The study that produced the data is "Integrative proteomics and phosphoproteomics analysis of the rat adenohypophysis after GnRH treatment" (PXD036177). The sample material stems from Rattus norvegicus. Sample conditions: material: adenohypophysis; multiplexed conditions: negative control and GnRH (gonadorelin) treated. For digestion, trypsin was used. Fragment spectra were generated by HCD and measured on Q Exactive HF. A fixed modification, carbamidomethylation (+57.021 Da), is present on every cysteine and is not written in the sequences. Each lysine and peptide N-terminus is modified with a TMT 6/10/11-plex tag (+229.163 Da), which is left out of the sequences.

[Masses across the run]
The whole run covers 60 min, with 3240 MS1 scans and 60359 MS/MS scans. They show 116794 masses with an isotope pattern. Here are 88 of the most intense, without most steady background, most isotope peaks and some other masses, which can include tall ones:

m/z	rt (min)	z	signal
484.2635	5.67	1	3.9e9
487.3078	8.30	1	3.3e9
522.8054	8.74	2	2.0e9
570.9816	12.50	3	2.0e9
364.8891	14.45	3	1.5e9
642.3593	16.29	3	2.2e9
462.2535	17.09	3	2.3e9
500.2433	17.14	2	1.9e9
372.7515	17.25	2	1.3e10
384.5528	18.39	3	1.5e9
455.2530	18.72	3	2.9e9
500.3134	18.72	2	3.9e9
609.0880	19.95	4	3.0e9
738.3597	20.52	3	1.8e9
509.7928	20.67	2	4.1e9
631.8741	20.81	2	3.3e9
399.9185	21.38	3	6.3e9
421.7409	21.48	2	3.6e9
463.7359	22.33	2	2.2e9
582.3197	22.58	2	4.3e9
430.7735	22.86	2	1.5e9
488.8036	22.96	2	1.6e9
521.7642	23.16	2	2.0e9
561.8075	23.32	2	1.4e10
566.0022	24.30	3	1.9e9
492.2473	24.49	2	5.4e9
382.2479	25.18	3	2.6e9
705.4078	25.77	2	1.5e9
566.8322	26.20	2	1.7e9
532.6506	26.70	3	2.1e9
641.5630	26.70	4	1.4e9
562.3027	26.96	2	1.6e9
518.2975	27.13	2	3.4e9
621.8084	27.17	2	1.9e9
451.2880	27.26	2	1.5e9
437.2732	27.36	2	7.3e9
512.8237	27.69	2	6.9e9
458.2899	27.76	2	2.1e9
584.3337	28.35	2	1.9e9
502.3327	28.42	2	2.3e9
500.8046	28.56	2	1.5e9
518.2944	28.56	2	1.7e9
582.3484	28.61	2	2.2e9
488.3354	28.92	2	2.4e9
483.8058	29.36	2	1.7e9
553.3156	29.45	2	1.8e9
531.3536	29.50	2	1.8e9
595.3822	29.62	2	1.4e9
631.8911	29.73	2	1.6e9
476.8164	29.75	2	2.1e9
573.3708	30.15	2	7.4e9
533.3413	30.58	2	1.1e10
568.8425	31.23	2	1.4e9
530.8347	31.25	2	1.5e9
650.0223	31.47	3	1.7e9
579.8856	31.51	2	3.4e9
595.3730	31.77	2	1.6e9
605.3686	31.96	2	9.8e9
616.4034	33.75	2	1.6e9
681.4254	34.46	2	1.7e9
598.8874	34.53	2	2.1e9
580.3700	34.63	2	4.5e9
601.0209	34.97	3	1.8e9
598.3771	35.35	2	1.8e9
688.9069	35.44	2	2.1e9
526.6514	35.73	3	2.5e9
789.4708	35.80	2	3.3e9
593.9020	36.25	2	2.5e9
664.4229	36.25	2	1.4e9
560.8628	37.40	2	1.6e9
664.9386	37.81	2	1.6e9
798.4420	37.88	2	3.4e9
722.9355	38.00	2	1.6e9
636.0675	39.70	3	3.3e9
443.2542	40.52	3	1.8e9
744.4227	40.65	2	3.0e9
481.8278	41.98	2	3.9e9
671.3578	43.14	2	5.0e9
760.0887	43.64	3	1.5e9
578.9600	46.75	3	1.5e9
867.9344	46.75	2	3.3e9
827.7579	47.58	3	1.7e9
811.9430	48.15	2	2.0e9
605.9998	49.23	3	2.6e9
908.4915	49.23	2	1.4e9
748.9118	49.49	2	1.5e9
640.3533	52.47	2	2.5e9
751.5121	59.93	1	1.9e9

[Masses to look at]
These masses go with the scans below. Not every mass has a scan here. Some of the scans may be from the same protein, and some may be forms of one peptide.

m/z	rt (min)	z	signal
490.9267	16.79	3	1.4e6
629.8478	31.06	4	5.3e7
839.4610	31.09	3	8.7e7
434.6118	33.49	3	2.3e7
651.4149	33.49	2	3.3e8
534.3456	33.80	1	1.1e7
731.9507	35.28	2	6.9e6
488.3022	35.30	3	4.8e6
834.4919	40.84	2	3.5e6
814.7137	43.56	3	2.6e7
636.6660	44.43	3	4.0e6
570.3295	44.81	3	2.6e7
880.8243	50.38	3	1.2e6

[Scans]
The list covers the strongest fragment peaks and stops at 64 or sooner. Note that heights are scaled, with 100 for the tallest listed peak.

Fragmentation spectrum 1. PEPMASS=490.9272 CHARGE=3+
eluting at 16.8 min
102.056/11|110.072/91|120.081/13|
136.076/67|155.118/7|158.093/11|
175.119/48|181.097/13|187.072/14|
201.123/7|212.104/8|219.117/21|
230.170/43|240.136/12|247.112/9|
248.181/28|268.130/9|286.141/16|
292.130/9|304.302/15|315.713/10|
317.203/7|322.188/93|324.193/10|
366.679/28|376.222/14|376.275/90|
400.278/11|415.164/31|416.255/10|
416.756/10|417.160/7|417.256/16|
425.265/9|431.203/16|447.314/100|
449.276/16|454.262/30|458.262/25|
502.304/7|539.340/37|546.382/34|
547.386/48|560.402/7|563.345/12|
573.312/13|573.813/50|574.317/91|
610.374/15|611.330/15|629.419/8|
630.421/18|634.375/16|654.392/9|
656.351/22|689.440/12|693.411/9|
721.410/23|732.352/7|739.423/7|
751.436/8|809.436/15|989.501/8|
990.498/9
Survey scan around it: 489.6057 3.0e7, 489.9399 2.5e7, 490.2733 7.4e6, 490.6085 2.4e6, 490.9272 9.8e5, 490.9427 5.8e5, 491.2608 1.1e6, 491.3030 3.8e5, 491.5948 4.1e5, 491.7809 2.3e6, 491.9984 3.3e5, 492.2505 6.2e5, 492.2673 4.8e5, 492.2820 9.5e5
What it could be:
- SHYDEAYK	0.99
Ions assigned:
102.056/11 <immonium E>|110.072/91 <immonium H>|120.081/13 <n/a>|
136.076/67 <immonium Y>|155.118/7 <n/a>|158.093/11 <n/a>|
175.119/48 <n/a>|181.097/13 <n/a>|187.072/14 <n/a>|
201.123/7 <n/a>|212.104/8 <n/a>|219.117/21 <n/a>|
230.170/43 <cleaved tag>|240.136/12 <n/a>|247.112/9 <n/a>|
248.181/28 <n/a>|268.130/9 <n/a>|286.141/16 <n/a>|
292.130/9 <n/a>|304.302/15 <n/a>|315.713/10 <n/a>|
317.203/7 <b1>|322.188/93 <n/a>|324.193/10 <n/a>|
366.679/28 <b4²⁺>|376.222/14 <n/a>|376.275/90 <y1>|
400.278/11 <n/a>|415.164/31 <n/a>|416.255/10 <n/a>|
416.756/10 <n/a>|417.160/7 <n/a>|417.256/16 <n/a>|
425.265/9 <n/a>|431.203/16 <b5²⁺>|447.314/100 <n/a>|
449.276/16 <n/a>|454.262/30 <b2>|458.262/25 <n/a>|
502.304/7 <n/a>|539.340/37 <y2>|546.382/34 <n/a>|
547.386/48 <n/a>|560.402/7 <n/a>|563.345/12 <n/a>|
573.312/13 <n/a>|573.813/50 <n/a>|574.317/91 <n/a>|
610.374/15 <y3>|611.330/15 <n/a>|629.419/8 <n/a>|
630.421/18 <n/a>|634.375/16 <n/a>|654.392/9 <n/a>|
656.351/22 <n/a>|689.440/12 <n/a>|693.411/9 <n/a>|
721.410/23 <y4-H2O>|732.352/7 <b4>|739.423/7 <y4>|
751.436/8 <n/a>|809.436/15 <n/a>|989.501/8 <n/a>|
990.498/9 <n/a>

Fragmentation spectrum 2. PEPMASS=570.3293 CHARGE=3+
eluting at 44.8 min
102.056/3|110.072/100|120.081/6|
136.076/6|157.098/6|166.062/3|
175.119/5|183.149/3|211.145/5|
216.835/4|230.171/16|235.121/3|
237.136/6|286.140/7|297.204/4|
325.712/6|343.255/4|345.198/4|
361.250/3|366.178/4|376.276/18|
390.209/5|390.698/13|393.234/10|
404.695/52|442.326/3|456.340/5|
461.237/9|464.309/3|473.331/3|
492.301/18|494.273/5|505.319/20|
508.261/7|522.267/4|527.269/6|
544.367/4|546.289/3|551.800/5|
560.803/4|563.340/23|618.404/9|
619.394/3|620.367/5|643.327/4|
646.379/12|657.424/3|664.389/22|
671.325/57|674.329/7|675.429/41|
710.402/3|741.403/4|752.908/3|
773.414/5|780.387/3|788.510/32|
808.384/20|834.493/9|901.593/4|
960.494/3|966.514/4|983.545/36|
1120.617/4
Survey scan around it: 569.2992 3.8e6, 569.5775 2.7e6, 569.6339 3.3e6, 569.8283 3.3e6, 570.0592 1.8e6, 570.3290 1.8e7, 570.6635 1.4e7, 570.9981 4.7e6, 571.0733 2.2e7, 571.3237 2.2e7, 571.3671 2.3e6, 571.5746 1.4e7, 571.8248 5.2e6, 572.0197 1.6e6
What it could be:
- DYYHILGIEK	0.99
Ions assigned:
102.056/3 <immonium E>|110.072/100 <immonium H>|120.081/6 <n/a>|
136.076/6 <immonium Y>|157.098/6 <n/a>|166.062/3 <n/a>|
175.119/5 <n/a>|183.149/3 <n/a>|211.145/5 <n/a>|
216.835/4 <n/a>|230.171/16 <cleaved tag>|235.121/3 <n/a>|
237.136/6 <n/a>|286.140/7 <n/a>|297.204/4 <n/a>|
325.712/6 <n/a>|343.255/4 <n/a>|345.198/4 <b1>|
361.250/3 <n/a>|366.178/4 <n/a>|376.276/18 <y1>|
390.209/5 <n/a>|390.698/13 <n/a>|393.234/10 <n/a>|
404.695/52 <b4²⁺>|442.326/3 <n/a>|456.340/5 <n/a>|
461.237/9 <b5²⁺>|464.309/3 <n/a>|473.331/3 <n/a>|
492.301/18 <n/a>|494.273/5 <n/a>|505.319/20 <y2>|
508.261/7 <b2>|522.267/4 <n/a>|527.269/6 <n/a>|
544.367/4 <n/a>|546.289/3 <b7²⁺>|551.800/5 <n/a>|
560.803/4 <n/a>|563.340/23 <n/a>|618.404/9 <y3>|
619.394/3 <n/a>|620.367/5 <n/a>|643.327/4 <a3>|
646.379/12 <n/a>|657.424/3 <n/a>|664.389/22 <n/a>|
671.325/57 <b3>|674.329/7 <n/a>|675.429/41 <y4>|
710.402/3 <n/a>|741.403/4 <n/a>|752.908/3 <n/a>|
773.414/5 <n/a>|780.387/3 <a4>|788.510/32 <y5>|
808.384/20 <b4>|834.493/9 <n/a>|901.593/4 <y6>|
960.494/3 <n/a>|966.514/4 <n/a>|983.545/36 <n/a>|
1120.617/4 <n/a>

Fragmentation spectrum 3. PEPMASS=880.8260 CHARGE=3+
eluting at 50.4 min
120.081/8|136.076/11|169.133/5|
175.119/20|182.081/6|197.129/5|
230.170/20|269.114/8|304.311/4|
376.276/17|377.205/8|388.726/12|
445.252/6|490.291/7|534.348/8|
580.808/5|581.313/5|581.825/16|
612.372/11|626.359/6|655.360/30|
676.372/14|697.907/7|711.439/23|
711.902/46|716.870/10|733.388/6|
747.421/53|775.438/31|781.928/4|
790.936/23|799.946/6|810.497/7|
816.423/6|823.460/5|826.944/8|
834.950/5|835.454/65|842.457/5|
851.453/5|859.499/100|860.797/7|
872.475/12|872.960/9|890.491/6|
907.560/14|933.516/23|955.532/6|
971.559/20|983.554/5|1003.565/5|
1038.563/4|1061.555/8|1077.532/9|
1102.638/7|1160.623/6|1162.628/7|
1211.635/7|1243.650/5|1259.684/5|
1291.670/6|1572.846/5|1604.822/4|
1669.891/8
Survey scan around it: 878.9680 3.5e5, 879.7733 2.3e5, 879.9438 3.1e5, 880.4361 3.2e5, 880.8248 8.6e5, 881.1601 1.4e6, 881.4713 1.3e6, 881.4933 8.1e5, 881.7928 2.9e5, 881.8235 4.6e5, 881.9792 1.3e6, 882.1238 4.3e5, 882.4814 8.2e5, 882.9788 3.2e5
What it could be:
- M(+15.99)LWVPVPPALTLGEDEKDR	0.99
Ions assigned:
120.081/8 <n/a>|136.076/11 <n/a>|169.133/5 <n/a>|
175.119/20 <y1>|182.081/6 <n/a>|197.129/5 <n/a>|
230.170/20 <cleaved tag>|269.114/8 <n/a>|304.311/4 <n/a>|
376.276/17 <n/a>|377.205/8 <b1>|388.726/12 <y4²⁺>|
445.252/6 <n/a>|490.291/7 <b2>|534.348/8 <n/a>|
580.808/5 <n/a>|581.313/5 <n/a>|581.825/16 <n/a>|
612.372/11 <b3-CH4SO>|626.359/6 <n/a>|655.360/30 <n/a>|
676.372/14 <b3>|697.907/7 <n/a>|711.439/23 <b4-CH4SO>|
711.902/46 <n/a>|716.870/10 <n/a>|733.388/6 <n/a>|
747.421/53 <n/a>|775.438/31 <b4>|781.928/4 <n/a>|
790.936/23 <n/a>|799.946/6 <n/a>|810.497/7 <n/a>|
816.423/6 <n/a>|823.460/5 <n/a>|826.944/8 <y13-NH3²⁺>|
834.950/5 <n/a>|835.454/65 <y13²⁺>|842.457/5 <n/a>|
851.453/5 <n/a>|859.499/100 <n/a>|860.797/7 <n/a>|
872.475/12 <n/a>|872.960/9 <n/a>|890.491/6 <n/a>|
907.560/14 <b6-CH4SO>|933.516/23 <y15²⁺>|955.532/6 <n/a>|
971.559/20 <b6>|983.554/5 <n/a>|1003.565/5 <n/a>|
1038.563/4 <n/a>|1061.555/8 <n/a>|1077.532/9 <y7>|
1102.638/7 <n/a>|1160.623/6 <n/a>|1162.628/7 <n/a>|
1211.635/7 <n/a>|1243.650/5 <n/a>|1259.684/5 <n/a>|
1291.670/6 <y9>|1572.846/5 <y12>|1604.822/4 <n/a>|
1669.891/8 <y13>

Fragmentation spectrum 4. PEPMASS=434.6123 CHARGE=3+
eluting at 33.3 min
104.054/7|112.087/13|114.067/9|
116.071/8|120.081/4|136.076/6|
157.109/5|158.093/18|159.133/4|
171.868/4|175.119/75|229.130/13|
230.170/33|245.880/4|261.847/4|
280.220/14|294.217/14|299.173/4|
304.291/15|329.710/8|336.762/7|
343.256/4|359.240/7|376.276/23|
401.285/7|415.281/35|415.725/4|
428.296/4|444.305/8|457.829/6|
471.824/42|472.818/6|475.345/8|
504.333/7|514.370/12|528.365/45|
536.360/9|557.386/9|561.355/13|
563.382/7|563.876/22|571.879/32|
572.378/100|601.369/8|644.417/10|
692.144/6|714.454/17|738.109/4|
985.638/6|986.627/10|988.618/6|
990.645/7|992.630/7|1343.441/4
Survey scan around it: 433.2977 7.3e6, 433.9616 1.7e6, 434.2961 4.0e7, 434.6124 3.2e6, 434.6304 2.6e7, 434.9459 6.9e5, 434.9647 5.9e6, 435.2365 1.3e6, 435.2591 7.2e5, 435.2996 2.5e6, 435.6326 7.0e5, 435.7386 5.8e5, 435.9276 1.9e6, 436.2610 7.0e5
What it could be:
- LTLSPGQK	0.90
Ions assigned:
104.054/7 <n/a>|112.087/13 <n/a>|114.067/9 <n/a>|
116.071/8 <n/a>|120.081/4 <n/a>|136.076/6 <n/a>|
157.109/5 <n/a>|158.093/18 <n/a>|159.133/4 <n/a>|
171.868/4 <n/a>|175.119/75 <n/a>|229.130/13 <n/a>|
230.170/33 <cleaved tag>|245.880/4 <n/a>|261.847/4 <n/a>|
280.220/14 <n/a>|294.217/14 <n/a>|299.173/4 <n/a>|
304.291/15 <n/a>|329.710/8 <y4²⁺>|336.762/7 <n/a>|
343.256/4 <b1>|359.240/7 <n/a>|376.276/23 <y1>|
401.285/7 <n/a>|415.281/35 <n/a>|415.725/4 <n/a>|
428.296/4 <n/a>|444.305/8 <b2>|457.829/6 <n/a>|
471.824/42 <n/a>|472.818/6 <n/a>|475.345/8 <n/a>|
504.333/7 <y2>|514.370/12 <n/a>|528.365/45 <n/a>|
536.360/9 <n/a>|557.386/9 <b3>|561.355/13 <y3>|
563.382/7 <n/a>|563.876/22 <n/a>|571.879/32 <n/a>|
572.378/100 <n/a>|601.369/8 <n/a>|644.417/10 <b4>|
692.144/6 <n/a>|714.454/17 <n/a>|738.109/4 <n/a>|
985.638/6 <n/a>|986.627/10 <n/a>|988.618/6 <n/a>|
990.645/7 <n/a>|992.630/7 <n/a>|1343.441/4 <n/a>

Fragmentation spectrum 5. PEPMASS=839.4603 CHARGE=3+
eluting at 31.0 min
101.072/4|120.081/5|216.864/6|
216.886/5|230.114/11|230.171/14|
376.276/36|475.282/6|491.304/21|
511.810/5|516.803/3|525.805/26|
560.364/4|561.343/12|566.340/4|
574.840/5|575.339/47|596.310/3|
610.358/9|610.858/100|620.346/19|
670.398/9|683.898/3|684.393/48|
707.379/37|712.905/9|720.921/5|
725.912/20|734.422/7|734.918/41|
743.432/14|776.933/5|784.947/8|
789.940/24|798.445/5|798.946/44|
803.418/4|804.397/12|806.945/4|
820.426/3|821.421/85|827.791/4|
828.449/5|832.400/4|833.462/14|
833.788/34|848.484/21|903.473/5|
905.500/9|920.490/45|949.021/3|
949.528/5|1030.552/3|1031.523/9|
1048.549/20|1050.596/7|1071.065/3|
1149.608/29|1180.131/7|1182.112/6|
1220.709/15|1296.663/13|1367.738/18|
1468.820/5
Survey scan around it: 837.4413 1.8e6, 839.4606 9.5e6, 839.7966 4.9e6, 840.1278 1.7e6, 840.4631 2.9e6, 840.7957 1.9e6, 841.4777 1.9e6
What it could be:
- KTCTTVAFTQVNSEDK	0.99
Ions assigned:
101.072/4 <immonium Q>|120.081/5 <immonium F>|216.864/6 <n/a>|
216.886/5 <n/a>|230.114/11 <internal TQ>|230.171/14 <cleaved tag>|
376.276/36 <y1>|475.282/6 <b4²⁺>|491.304/21 <y2>|
511.810/5 <n/a>|516.803/3 <b5-H2O²⁺>|525.805/26 <b5²⁺>|
560.364/4 <n/a>|561.343/12 <n/a>|566.340/4 <b6-H2O²⁺>|
574.840/5 <n/a>|575.339/47 <b6²⁺>|596.310/3 <n/a>|
610.358/9 <n/a>|610.858/100 <b7²⁺>|620.346/19 <y3>|
670.398/9 <n/a>|683.898/3 <n/a>|684.393/48 <b8²⁺>|
707.379/37 <y4>|712.905/9 <n/a>|720.921/5 <n/a>|
725.912/20 <b9-H2O²⁺>|734.422/7 <n/a>|734.918/41 <b9²⁺>|
743.432/14 <n/a>|776.933/5 <n/a>|784.947/8 <n/a>|
789.940/24 <b10-H2O²⁺>|798.445/5 <n/a>|798.946/44 <b10²⁺>|
803.418/4 <y5-H2O>|804.397/12 <y5-NH3>|806.945/4 <n/a>|
820.426/3 <n/a>|821.421/85 <y5>|827.791/4 <n/a>|
828.449/5 <n/a>|832.400/4 <n/a>|833.462/14 <p-H2O³⁺>|
833.788/34 <p-NH3³⁺>|848.484/21 <b11²⁺>|903.473/5 <n/a>|
905.500/9 <b12²⁺>|920.490/45 <y6>|949.021/3 <b13²⁺>|
949.528/5 <b13²⁺ 13C>|1030.552/3 <n/a>|1031.523/9 <y7-NH3>|
1048.549/20 <y7>|1050.596/7 <b5>|1071.065/3 <n/a>|
1149.608/29 <n/a>|1180.131/7 <n/a>|1182.112/6 <n/a>|
1220.709/15 <b7>|1296.663/13 <y9>|1367.738/18 <n/a>|
1468.820/5 <b9>

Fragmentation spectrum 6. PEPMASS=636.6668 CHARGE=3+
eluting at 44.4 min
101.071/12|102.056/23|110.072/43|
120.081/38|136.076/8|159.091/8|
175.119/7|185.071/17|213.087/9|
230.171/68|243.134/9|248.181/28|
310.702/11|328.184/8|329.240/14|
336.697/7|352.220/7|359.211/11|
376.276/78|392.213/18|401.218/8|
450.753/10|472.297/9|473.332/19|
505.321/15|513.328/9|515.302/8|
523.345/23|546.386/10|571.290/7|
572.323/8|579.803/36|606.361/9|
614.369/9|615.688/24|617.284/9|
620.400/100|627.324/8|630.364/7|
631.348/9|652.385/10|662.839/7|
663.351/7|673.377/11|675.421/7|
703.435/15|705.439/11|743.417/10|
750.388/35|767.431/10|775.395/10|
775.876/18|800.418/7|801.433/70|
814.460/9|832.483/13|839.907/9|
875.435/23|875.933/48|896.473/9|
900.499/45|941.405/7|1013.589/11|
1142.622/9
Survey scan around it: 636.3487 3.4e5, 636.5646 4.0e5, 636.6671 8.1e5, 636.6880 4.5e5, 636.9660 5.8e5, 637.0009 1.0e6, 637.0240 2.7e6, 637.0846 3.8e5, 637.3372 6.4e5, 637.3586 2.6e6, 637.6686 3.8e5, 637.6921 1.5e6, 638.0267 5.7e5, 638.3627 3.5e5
What it could be:
- EIYDQFGEEGLK, carrying a sodium ion in place of a proton (+21.982 Da) at an undetermined site	0.90
Ions assigned:
101.071/12 <immonium Q>|102.056/23 <immonium E>|110.072/43 <n/a>|
120.081/38 <immonium F>|136.076/8 <immonium Y>|159.091/8 <n/a>|
175.119/7 <n/a>|185.071/17 <n/a>|213.087/9 <n/a>|
230.171/68 <cleaved tag>|243.134/9 <n/a>|248.181/28 <n/a>|
310.702/11 <n/a>|328.184/8 <n/a>|329.240/14 <n/a>|
336.697/7 <n/a>|352.220/7 <n/a>|359.211/11 <b1>|
376.276/78 <y1>|392.213/18 <n/a>|401.218/8 <n/a>|
450.753/10 <n/a>|472.297/9 <b2>|473.332/19 <n/a>|
505.321/15 <n/a>|513.328/9 <n/a>|515.302/8 <n/a>|
523.345/23 <n/a>|546.386/10 <y3>|571.290/7 <y8-NH3²⁺>|
572.323/8 <n/a>|579.803/36 <y8²⁺>|606.361/9 <n/a>|
614.369/9 <n/a>|615.688/24 <n/a>|617.284/9 <n/a>|
620.400/100 <n/a>|627.324/8 <n/a>|630.364/7 <n/a>|
631.348/9 <n/a>|652.385/10 <n/a>|662.839/7 <n/a>|
663.351/7 <n/a>|673.377/11 <n/a>|675.421/7 <y4>|
703.435/15 <n/a>|705.439/11 <n/a>|743.417/10 <n/a>|
750.388/35 <b4>|767.431/10 <n/a>|775.395/10 <y11²⁺>|
775.876/18 <n/a>|800.418/7 <n/a>|801.433/70 <n/a>|
814.460/9 <n/a>|832.483/13 <n/a>|839.907/9 <n/a>|
875.435/23 <n/a>|875.933/48 <n/a>|896.473/9 <n/a>|
900.499/45 <n/a>|941.405/7 <n/a>|1013.589/11 <n/a>|
1142.622/9 <n/a>

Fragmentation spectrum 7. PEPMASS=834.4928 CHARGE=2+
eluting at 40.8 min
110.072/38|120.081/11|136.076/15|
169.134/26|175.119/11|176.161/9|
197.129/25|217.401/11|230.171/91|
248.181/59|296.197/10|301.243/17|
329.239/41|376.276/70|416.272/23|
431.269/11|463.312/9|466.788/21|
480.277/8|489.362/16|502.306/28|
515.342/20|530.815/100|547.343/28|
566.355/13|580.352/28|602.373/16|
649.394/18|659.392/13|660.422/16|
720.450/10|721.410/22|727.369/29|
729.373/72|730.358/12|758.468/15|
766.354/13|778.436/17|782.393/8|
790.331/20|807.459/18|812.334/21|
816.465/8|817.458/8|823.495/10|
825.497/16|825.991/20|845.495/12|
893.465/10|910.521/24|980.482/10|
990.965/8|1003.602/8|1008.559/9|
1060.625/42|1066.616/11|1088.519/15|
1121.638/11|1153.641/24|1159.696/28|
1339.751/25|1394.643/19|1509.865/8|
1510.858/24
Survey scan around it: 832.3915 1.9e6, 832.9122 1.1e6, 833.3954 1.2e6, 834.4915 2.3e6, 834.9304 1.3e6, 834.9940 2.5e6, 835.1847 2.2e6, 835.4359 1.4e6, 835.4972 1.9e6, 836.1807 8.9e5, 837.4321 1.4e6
What it could be:
- VSVSGVSYLGNK	0.99
Ions assigned:
110.072/38 <n/a>|120.081/11 <n/a>|136.076/15 <immonium Y>|
169.134/26 <n/a>|175.119/11 <n/a>|176.161/9 <n/a>|
197.129/25 <n/a>|217.401/11 <n/a>|230.171/91 <cleaved tag>|
248.181/59 <n/a>|296.197/10 <n/a>|301.243/17 <a1>|
329.239/41 <b1>|376.276/70 <y1>|416.272/23 <b2>|
431.269/11 <n/a>|463.312/9 <n/a>|466.788/21 <n/a>|
480.277/8 <n/a>|489.362/16 <n/a>|502.306/28 <n/a>|
515.342/20 <b3>|530.815/100 <n/a>|547.343/28 <y3>|
566.355/13 <n/a>|580.352/28 <n/a>|602.373/16 <b4>|
649.394/18 <n/a>|659.392/13 <b5>|660.422/16 <y4>|
720.450/10 <n/a>|721.410/22 <n/a>|727.369/29 <n/a>|
729.373/72 <n/a>|730.358/12 <n/a>|758.468/15 <b6>|
766.354/13 <n/a>|778.436/17 <n/a>|782.393/8 <n/a>|
790.331/20 <n/a>|807.459/18 <n/a>|812.334/21 <n/a>|
816.465/8 <n/a>|817.458/8 <n/a>|823.495/10 <y5>|
825.497/16 <p-H2O²⁺>|825.991/20 <p-NH3²⁺>|845.495/12 <b7>|
893.465/10 <n/a>|910.521/24 <y6>|980.482/10 <n/a>|
990.965/8 <n/a>|1003.602/8 <n/a>|1008.559/9 <b8>|
1060.625/42 <n/a>|1066.616/11 <y8>|1088.519/15 <n/a>|
1121.638/11 <b9>|1153.641/24 <y9>|1159.696/28 <n/a>|
1339.751/25 <y11>|1394.643/19 <n/a>|1509.865/8 <n/a>|
1510.858/24 <n/a>

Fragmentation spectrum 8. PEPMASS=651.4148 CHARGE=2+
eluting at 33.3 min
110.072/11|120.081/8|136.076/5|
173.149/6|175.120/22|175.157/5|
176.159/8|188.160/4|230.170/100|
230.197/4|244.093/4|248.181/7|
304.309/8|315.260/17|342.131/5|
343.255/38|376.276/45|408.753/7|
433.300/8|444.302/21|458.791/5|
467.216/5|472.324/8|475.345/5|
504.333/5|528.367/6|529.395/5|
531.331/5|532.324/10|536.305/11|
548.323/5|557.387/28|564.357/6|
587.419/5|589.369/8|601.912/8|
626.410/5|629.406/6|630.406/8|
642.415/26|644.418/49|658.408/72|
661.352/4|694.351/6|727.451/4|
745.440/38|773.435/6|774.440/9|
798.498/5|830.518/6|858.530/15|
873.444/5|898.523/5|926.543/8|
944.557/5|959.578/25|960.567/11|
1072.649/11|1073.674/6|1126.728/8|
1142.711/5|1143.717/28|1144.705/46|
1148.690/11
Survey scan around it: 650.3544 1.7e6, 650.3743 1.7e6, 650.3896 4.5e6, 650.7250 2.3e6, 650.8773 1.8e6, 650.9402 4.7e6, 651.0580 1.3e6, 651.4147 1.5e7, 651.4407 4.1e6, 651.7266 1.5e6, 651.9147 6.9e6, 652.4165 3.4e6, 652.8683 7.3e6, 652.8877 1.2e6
The same neutral mass as scan 4, at another charge and at about the same time. Recurring here: scan 4's b1, b2, b3, b4, y1 and y2.
What it could be:
- LTLSPGQK	0.99
Ions assigned:
110.072/11 <n/a>|120.081/8 <n/a>|136.076/5 <n/a>|
173.149/6 <n/a>|175.120/22 <n/a>|175.157/5 <n/a>|
176.159/8 <n/a>|188.160/4 <n/a>|230.170/100 <cleaved tag>|
230.197/4 <n/a>|244.093/4 <n/a>|248.181/7 <n/a>|
304.309/8 <n/a>|315.260/17 <a1>|342.131/5 <n/a>|
343.255/38 <b1>|376.276/45 <y1>|408.753/7 <n/a>|
433.300/8 <n/a>|444.302/21 <b2>|458.791/5 <n/a>|
467.216/5 <n/a>|472.324/8 <n/a>|475.345/5 <n/a>|
504.333/5 <y2>|528.367/6 <n/a>|529.395/5 <a3>|
531.331/5 <n/a>|532.324/10 <n/a>|536.305/11 <n/a>|
548.323/5 <n/a>|557.387/28 <b3>|564.357/6 <n/a>|
587.419/5 <n/a>|589.369/8 <n/a>|601.912/8 <n/a>|
626.410/5 <b4-H2O>|629.406/6 <n/a>|630.406/8 <n/a>|
642.415/26 <p-H2O²⁺>|644.418/49 <b4>|658.408/72 <y4>|
661.352/4 <n/a>|694.351/6 <n/a>|727.451/4 <n/a>|
745.440/38 <y5>|773.435/6 <n/a>|774.440/9 <n/a>|
798.498/5 <b6>|830.518/6 <n/a>|858.530/15 <y6>|
873.444/5 <n/a>|898.523/5 <n/a>|926.543/8 <b7>|
944.557/5 <n/a>|959.578/25 <y7>|960.567/11 <n/a>|
1072.649/11 <n/a>|1073.674/6 <n/a>|1126.728/8 <n/a>|
1142.711/5 <n/a>|1143.717/28 <n/a>|1144.705/46 <n/a>|
1148.690/11 <n/a>

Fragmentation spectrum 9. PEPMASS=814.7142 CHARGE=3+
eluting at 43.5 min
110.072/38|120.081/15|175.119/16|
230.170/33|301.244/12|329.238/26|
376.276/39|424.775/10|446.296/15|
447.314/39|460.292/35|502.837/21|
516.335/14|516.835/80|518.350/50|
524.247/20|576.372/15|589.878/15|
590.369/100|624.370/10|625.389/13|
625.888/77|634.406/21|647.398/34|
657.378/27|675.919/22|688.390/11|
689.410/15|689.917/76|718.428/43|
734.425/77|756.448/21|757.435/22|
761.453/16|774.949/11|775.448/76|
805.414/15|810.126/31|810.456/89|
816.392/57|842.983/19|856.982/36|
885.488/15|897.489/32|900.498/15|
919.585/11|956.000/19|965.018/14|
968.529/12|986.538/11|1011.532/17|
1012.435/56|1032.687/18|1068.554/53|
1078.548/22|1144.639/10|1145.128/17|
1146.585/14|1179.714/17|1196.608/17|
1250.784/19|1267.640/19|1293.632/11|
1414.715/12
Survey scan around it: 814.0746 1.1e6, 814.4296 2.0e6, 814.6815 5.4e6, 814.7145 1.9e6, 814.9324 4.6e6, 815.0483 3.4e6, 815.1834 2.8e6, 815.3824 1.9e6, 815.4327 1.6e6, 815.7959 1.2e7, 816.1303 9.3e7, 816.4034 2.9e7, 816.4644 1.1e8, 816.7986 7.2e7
What it could be:
- VPFDSEQNFHPEFDGYER	0.90
Ions assigned:
110.072/38 <immonium H>|120.081/15 <immonium F>|175.119/16 <y1>|
230.170/33 <cleaved tag>|301.244/12 <a1>|329.238/26 <b1>|
376.276/39 <n/a>|424.775/10 <n/a>|446.296/15 <n/a>|
447.314/39 <n/a>|460.292/35 <n/a>|502.837/21 <n/a>|
516.335/14 <n/a>|516.835/80 <n/a>|518.350/50 <n/a>|
524.247/20 <y4>|576.372/15 <n/a>|589.878/15 <n/a>|
590.369/100 <n/a>|624.370/10 <n/a>|625.389/13 <n/a>|
625.888/77 <n/a>|634.406/21 <n/a>|647.398/34 <n/a>|
657.378/27 <n/a>|675.919/22 <n/a>|688.390/11 <b4>|
689.410/15 <n/a>|689.917/76 <n/a>|718.428/43 <n/a>|
734.425/77 <n/a>|756.448/21 <n/a>|757.435/22 <n/a>|
761.453/16 <n/a>|774.949/11 <n/a>|775.448/76 <n/a>|
805.414/15 <n/a>|810.126/31 <n/a>|810.456/89 <n/a>|
816.392/57 <n/a>|842.983/19 <n/a>|856.982/36 <n/a>|
885.488/15 <n/a>|897.489/32 <n/a>|900.498/15 <n/a>|
919.585/11 <n/a>|956.000/19 <n/a>|965.018/14 <n/a>|
968.529/12 <n/a>|986.538/11 <n/a>|1011.532/17 <n/a>|
1012.435/56 <y8>|1032.687/18 <n/a>|1068.554/53 <n/a>|
1078.548/22 <n/a>|1144.639/10 <n/a>|1145.128/17 <n/a>|
1146.585/14 <n/a>|1179.714/17 <n/a>|1196.608/17 <n/a>|
1250.784/19 <n/a>|1267.640/19 <n/a>|1293.632/11 <b9>|
1414.715/12 <n/a>

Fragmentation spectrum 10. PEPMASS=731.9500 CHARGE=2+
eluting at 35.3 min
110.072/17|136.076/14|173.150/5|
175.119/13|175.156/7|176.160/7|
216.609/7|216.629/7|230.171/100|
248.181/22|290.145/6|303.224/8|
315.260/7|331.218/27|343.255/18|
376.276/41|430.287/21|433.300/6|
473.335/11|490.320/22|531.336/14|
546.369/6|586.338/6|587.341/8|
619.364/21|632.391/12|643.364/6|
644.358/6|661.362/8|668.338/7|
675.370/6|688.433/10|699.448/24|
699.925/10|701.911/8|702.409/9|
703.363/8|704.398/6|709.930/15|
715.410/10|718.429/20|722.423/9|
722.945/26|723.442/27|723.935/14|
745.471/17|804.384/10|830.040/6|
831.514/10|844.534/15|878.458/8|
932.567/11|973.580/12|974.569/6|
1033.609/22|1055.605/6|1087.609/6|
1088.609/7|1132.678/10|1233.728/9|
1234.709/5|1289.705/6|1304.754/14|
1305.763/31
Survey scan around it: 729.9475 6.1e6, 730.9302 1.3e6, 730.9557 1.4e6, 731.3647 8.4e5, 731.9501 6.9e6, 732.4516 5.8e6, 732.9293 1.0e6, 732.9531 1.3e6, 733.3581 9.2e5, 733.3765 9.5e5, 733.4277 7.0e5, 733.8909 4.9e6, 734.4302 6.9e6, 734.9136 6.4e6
What it could be:
- TVTTLVENK	0.99
Ions assigned:
110.072/17 <n/a>|136.076/14 <n/a>|173.150/5 <n/a>|
175.119/13 <n/a>|175.156/7 <n/a>|176.160/7 <n/a>|
216.609/7 <n/a>|216.629/7 <n/a>|230.171/100 <cleaved tag>|
248.181/22 <n/a>|290.145/6 <n/a>|303.224/8 <a1>|
315.260/7 <n/a>|331.218/27 <b1>|343.255/18 <n/a>|
376.276/41 <y1>|430.287/21 <b2>|433.300/6 <n/a>|
473.335/11 <n/a>|490.320/22 <y2>|531.336/14 <b3>|
546.369/6 <n/a>|586.338/6 <n/a>|587.341/8 <n/a>|
619.364/21 <y3>|632.391/12 <n/a>|643.364/6 <n/a>|
644.358/6 <n/a>|661.362/8 <n/a>|668.338/7 <n/a>|
675.370/6 <n/a>|688.433/10 <n/a>|699.448/24 <n/a>|
699.925/10 <n/a>|701.911/8 <n/a>|702.409/9 <n/a>|
703.363/8 <n/a>|704.398/6 <n/a>|709.930/15 <n/a>|
715.410/10 <n/a>|718.429/20 <y4>|722.423/9 <n/a>|
722.945/26 <p-H2O²⁺>|723.442/27 <p-NH3²⁺>|723.935/14 <n/a>|
745.471/17 <b5>|804.384/10 <n/a>|830.040/6 <n/a>|
831.514/10 <y5>|844.534/15 <b6>|878.458/8 <n/a>|
932.567/11 <y6>|973.580/12 <b7>|974.569/6 <n/a>|
1033.609/22 <y7>|1055.605/6 <n/a>|1087.609/6 <b8>|
1088.609/7 <b8 13C>|1132.678/10 <y8>|1233.728/9 <n/a>|
1234.709/5 <n/a>|1289.705/6 <n/a>|1304.754/14 <n/a>|
1305.763/31 <n/a>

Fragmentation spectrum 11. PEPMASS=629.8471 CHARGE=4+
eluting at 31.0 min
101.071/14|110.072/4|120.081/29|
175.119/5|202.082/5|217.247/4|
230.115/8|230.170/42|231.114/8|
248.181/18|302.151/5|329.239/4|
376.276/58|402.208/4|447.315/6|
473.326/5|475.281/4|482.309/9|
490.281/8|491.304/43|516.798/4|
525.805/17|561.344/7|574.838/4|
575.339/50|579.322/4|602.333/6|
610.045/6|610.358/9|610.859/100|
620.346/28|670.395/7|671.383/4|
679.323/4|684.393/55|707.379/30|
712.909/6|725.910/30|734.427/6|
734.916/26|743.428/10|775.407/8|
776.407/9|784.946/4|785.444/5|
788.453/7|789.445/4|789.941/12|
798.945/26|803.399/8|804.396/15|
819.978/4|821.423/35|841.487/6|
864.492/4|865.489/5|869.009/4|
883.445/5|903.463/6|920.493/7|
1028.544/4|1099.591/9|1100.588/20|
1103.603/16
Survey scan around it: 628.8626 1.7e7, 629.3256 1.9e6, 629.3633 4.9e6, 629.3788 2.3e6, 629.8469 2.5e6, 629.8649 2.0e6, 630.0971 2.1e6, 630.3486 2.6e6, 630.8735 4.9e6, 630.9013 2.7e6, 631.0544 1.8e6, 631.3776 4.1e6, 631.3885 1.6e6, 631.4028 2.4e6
The same neutral mass as scan 5, at another charge and at about the same time. The peaks in common include scan 5's b9²⁺, b10²⁺, y1, y2, y3, y4, y5 and y6.
What it could be:
- KTCTTVAFTQVNSEDK	0.99
Ions assigned:
101.071/14 <immonium Q>|110.072/4 <n/a>|120.081/29 <immonium F>|
175.119/5 <n/a>|202.082/5 <internal NS>|217.247/4 <n/a>|
230.115/8 <internal TQ>|230.170/42 <cleaved tag>|231.114/8 <n/a>|
248.181/18 <n/a>|302.151/5 <n/a>|329.239/4 <n/a>|
376.276/58 <y1>|402.208/4 <y5-H2O²⁺>|447.315/6 <n/a>|
473.326/5 <n/a>|475.281/4 <b4²⁺>|482.309/9 <n/a>|
490.281/8 <n/a>|491.304/43 <y2>|516.798/4 <b5-H2O²⁺>|
525.805/17 <b5²⁺>|561.344/7 <n/a>|574.838/4 <n/a>|
575.339/50 <b6²⁺>|579.322/4 <n/a>|602.333/6 <y3-H2O>|
610.045/6 <n/a>|610.358/9 <n/a>|610.859/100 <b7²⁺>|
620.346/28 <y3>|670.395/7 <n/a>|671.383/4 <n/a>|
679.323/4 <n/a>|684.393/55 <b8²⁺>|707.379/30 <y4>|
712.909/6 <n/a>|725.910/30 <b9-H2O²⁺>|734.427/6 <n/a>|
734.916/26 <b9²⁺>|743.428/10 <n/a>|775.407/8 <y12-H2O²⁺>|
776.407/9 <n/a>|784.946/4 <n/a>|785.444/5 <n/a>|
788.453/7 <n/a>|789.445/4 <n/a>|789.941/12 <b10-H2O²⁺>|
798.945/26 <b10²⁺>|803.399/8 <n/a>|804.396/15 <y5-NH3>|
819.978/4 <n/a>|821.423/35 <y5>|841.487/6 <n/a>|
864.492/4 <n/a>|865.489/5 <n/a>|869.009/4 <n/a>|
883.445/5 <n/a>|903.463/6 <y6-NH3>|920.493/7 <y6>|
1028.544/4 <n/a>|1099.591/9 <n/a>|1100.588/20 <n/a>|
1103.603/16 <n/a>

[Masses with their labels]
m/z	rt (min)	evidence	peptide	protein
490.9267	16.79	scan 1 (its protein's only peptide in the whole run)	SHYDEAYK	Appbp2 (rests on one peptide)
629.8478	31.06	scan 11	KTCTTVAFTQVNSEDK	Rpl7a
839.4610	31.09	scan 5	KTCTTVAFTQVNSEDK	Rpl7a
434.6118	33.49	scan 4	LTLSPGQK	Pgghg
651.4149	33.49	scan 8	LTLSPGQK	Pgghg
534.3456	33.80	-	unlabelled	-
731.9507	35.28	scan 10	TVTTLVENK	Rpl7a
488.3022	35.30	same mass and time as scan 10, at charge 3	TVTTLVENK	Rpl7a
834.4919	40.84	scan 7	VSVSGVSYLGNK	Pgghg
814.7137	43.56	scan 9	VPFDSEQNFHPEFDGYER	Pgghg
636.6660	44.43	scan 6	EIYDQFGEEGLK and a sodium ion in place of a proton (+21.982 Da), position not fixed by the fragments	Dnajb4
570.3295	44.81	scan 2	DYYHILGIEK	Dnajb4
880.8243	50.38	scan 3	M(+15.99)LWVPVPPALTLGEDEKDR	Pgghg

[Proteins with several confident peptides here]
- Scans 2 and 6: 2 peptides of DnaJ (Hsp40) homolog, subfamily B, member 4 (Dnajb4, A0A9K3Y755). These scans cover residues 4-13 and 62-73 of its 337 residues.
- Scans 3, 4, 7, 8 and 9: 4 peptides of Protein-glucosylgalactosylhydroxylysine glucosidase (Pgghg, A6HXL9). These scans cover residues 177-195, 475-492, 621-632 and 668-675 of its 697 residues.
- Scans 5, 10 and 11: 2 peptides of Large ribosomal subunit protein eL8 (Rpl7a, P62425). These scans cover residues 142-150 and 197-212 of its 266 residues.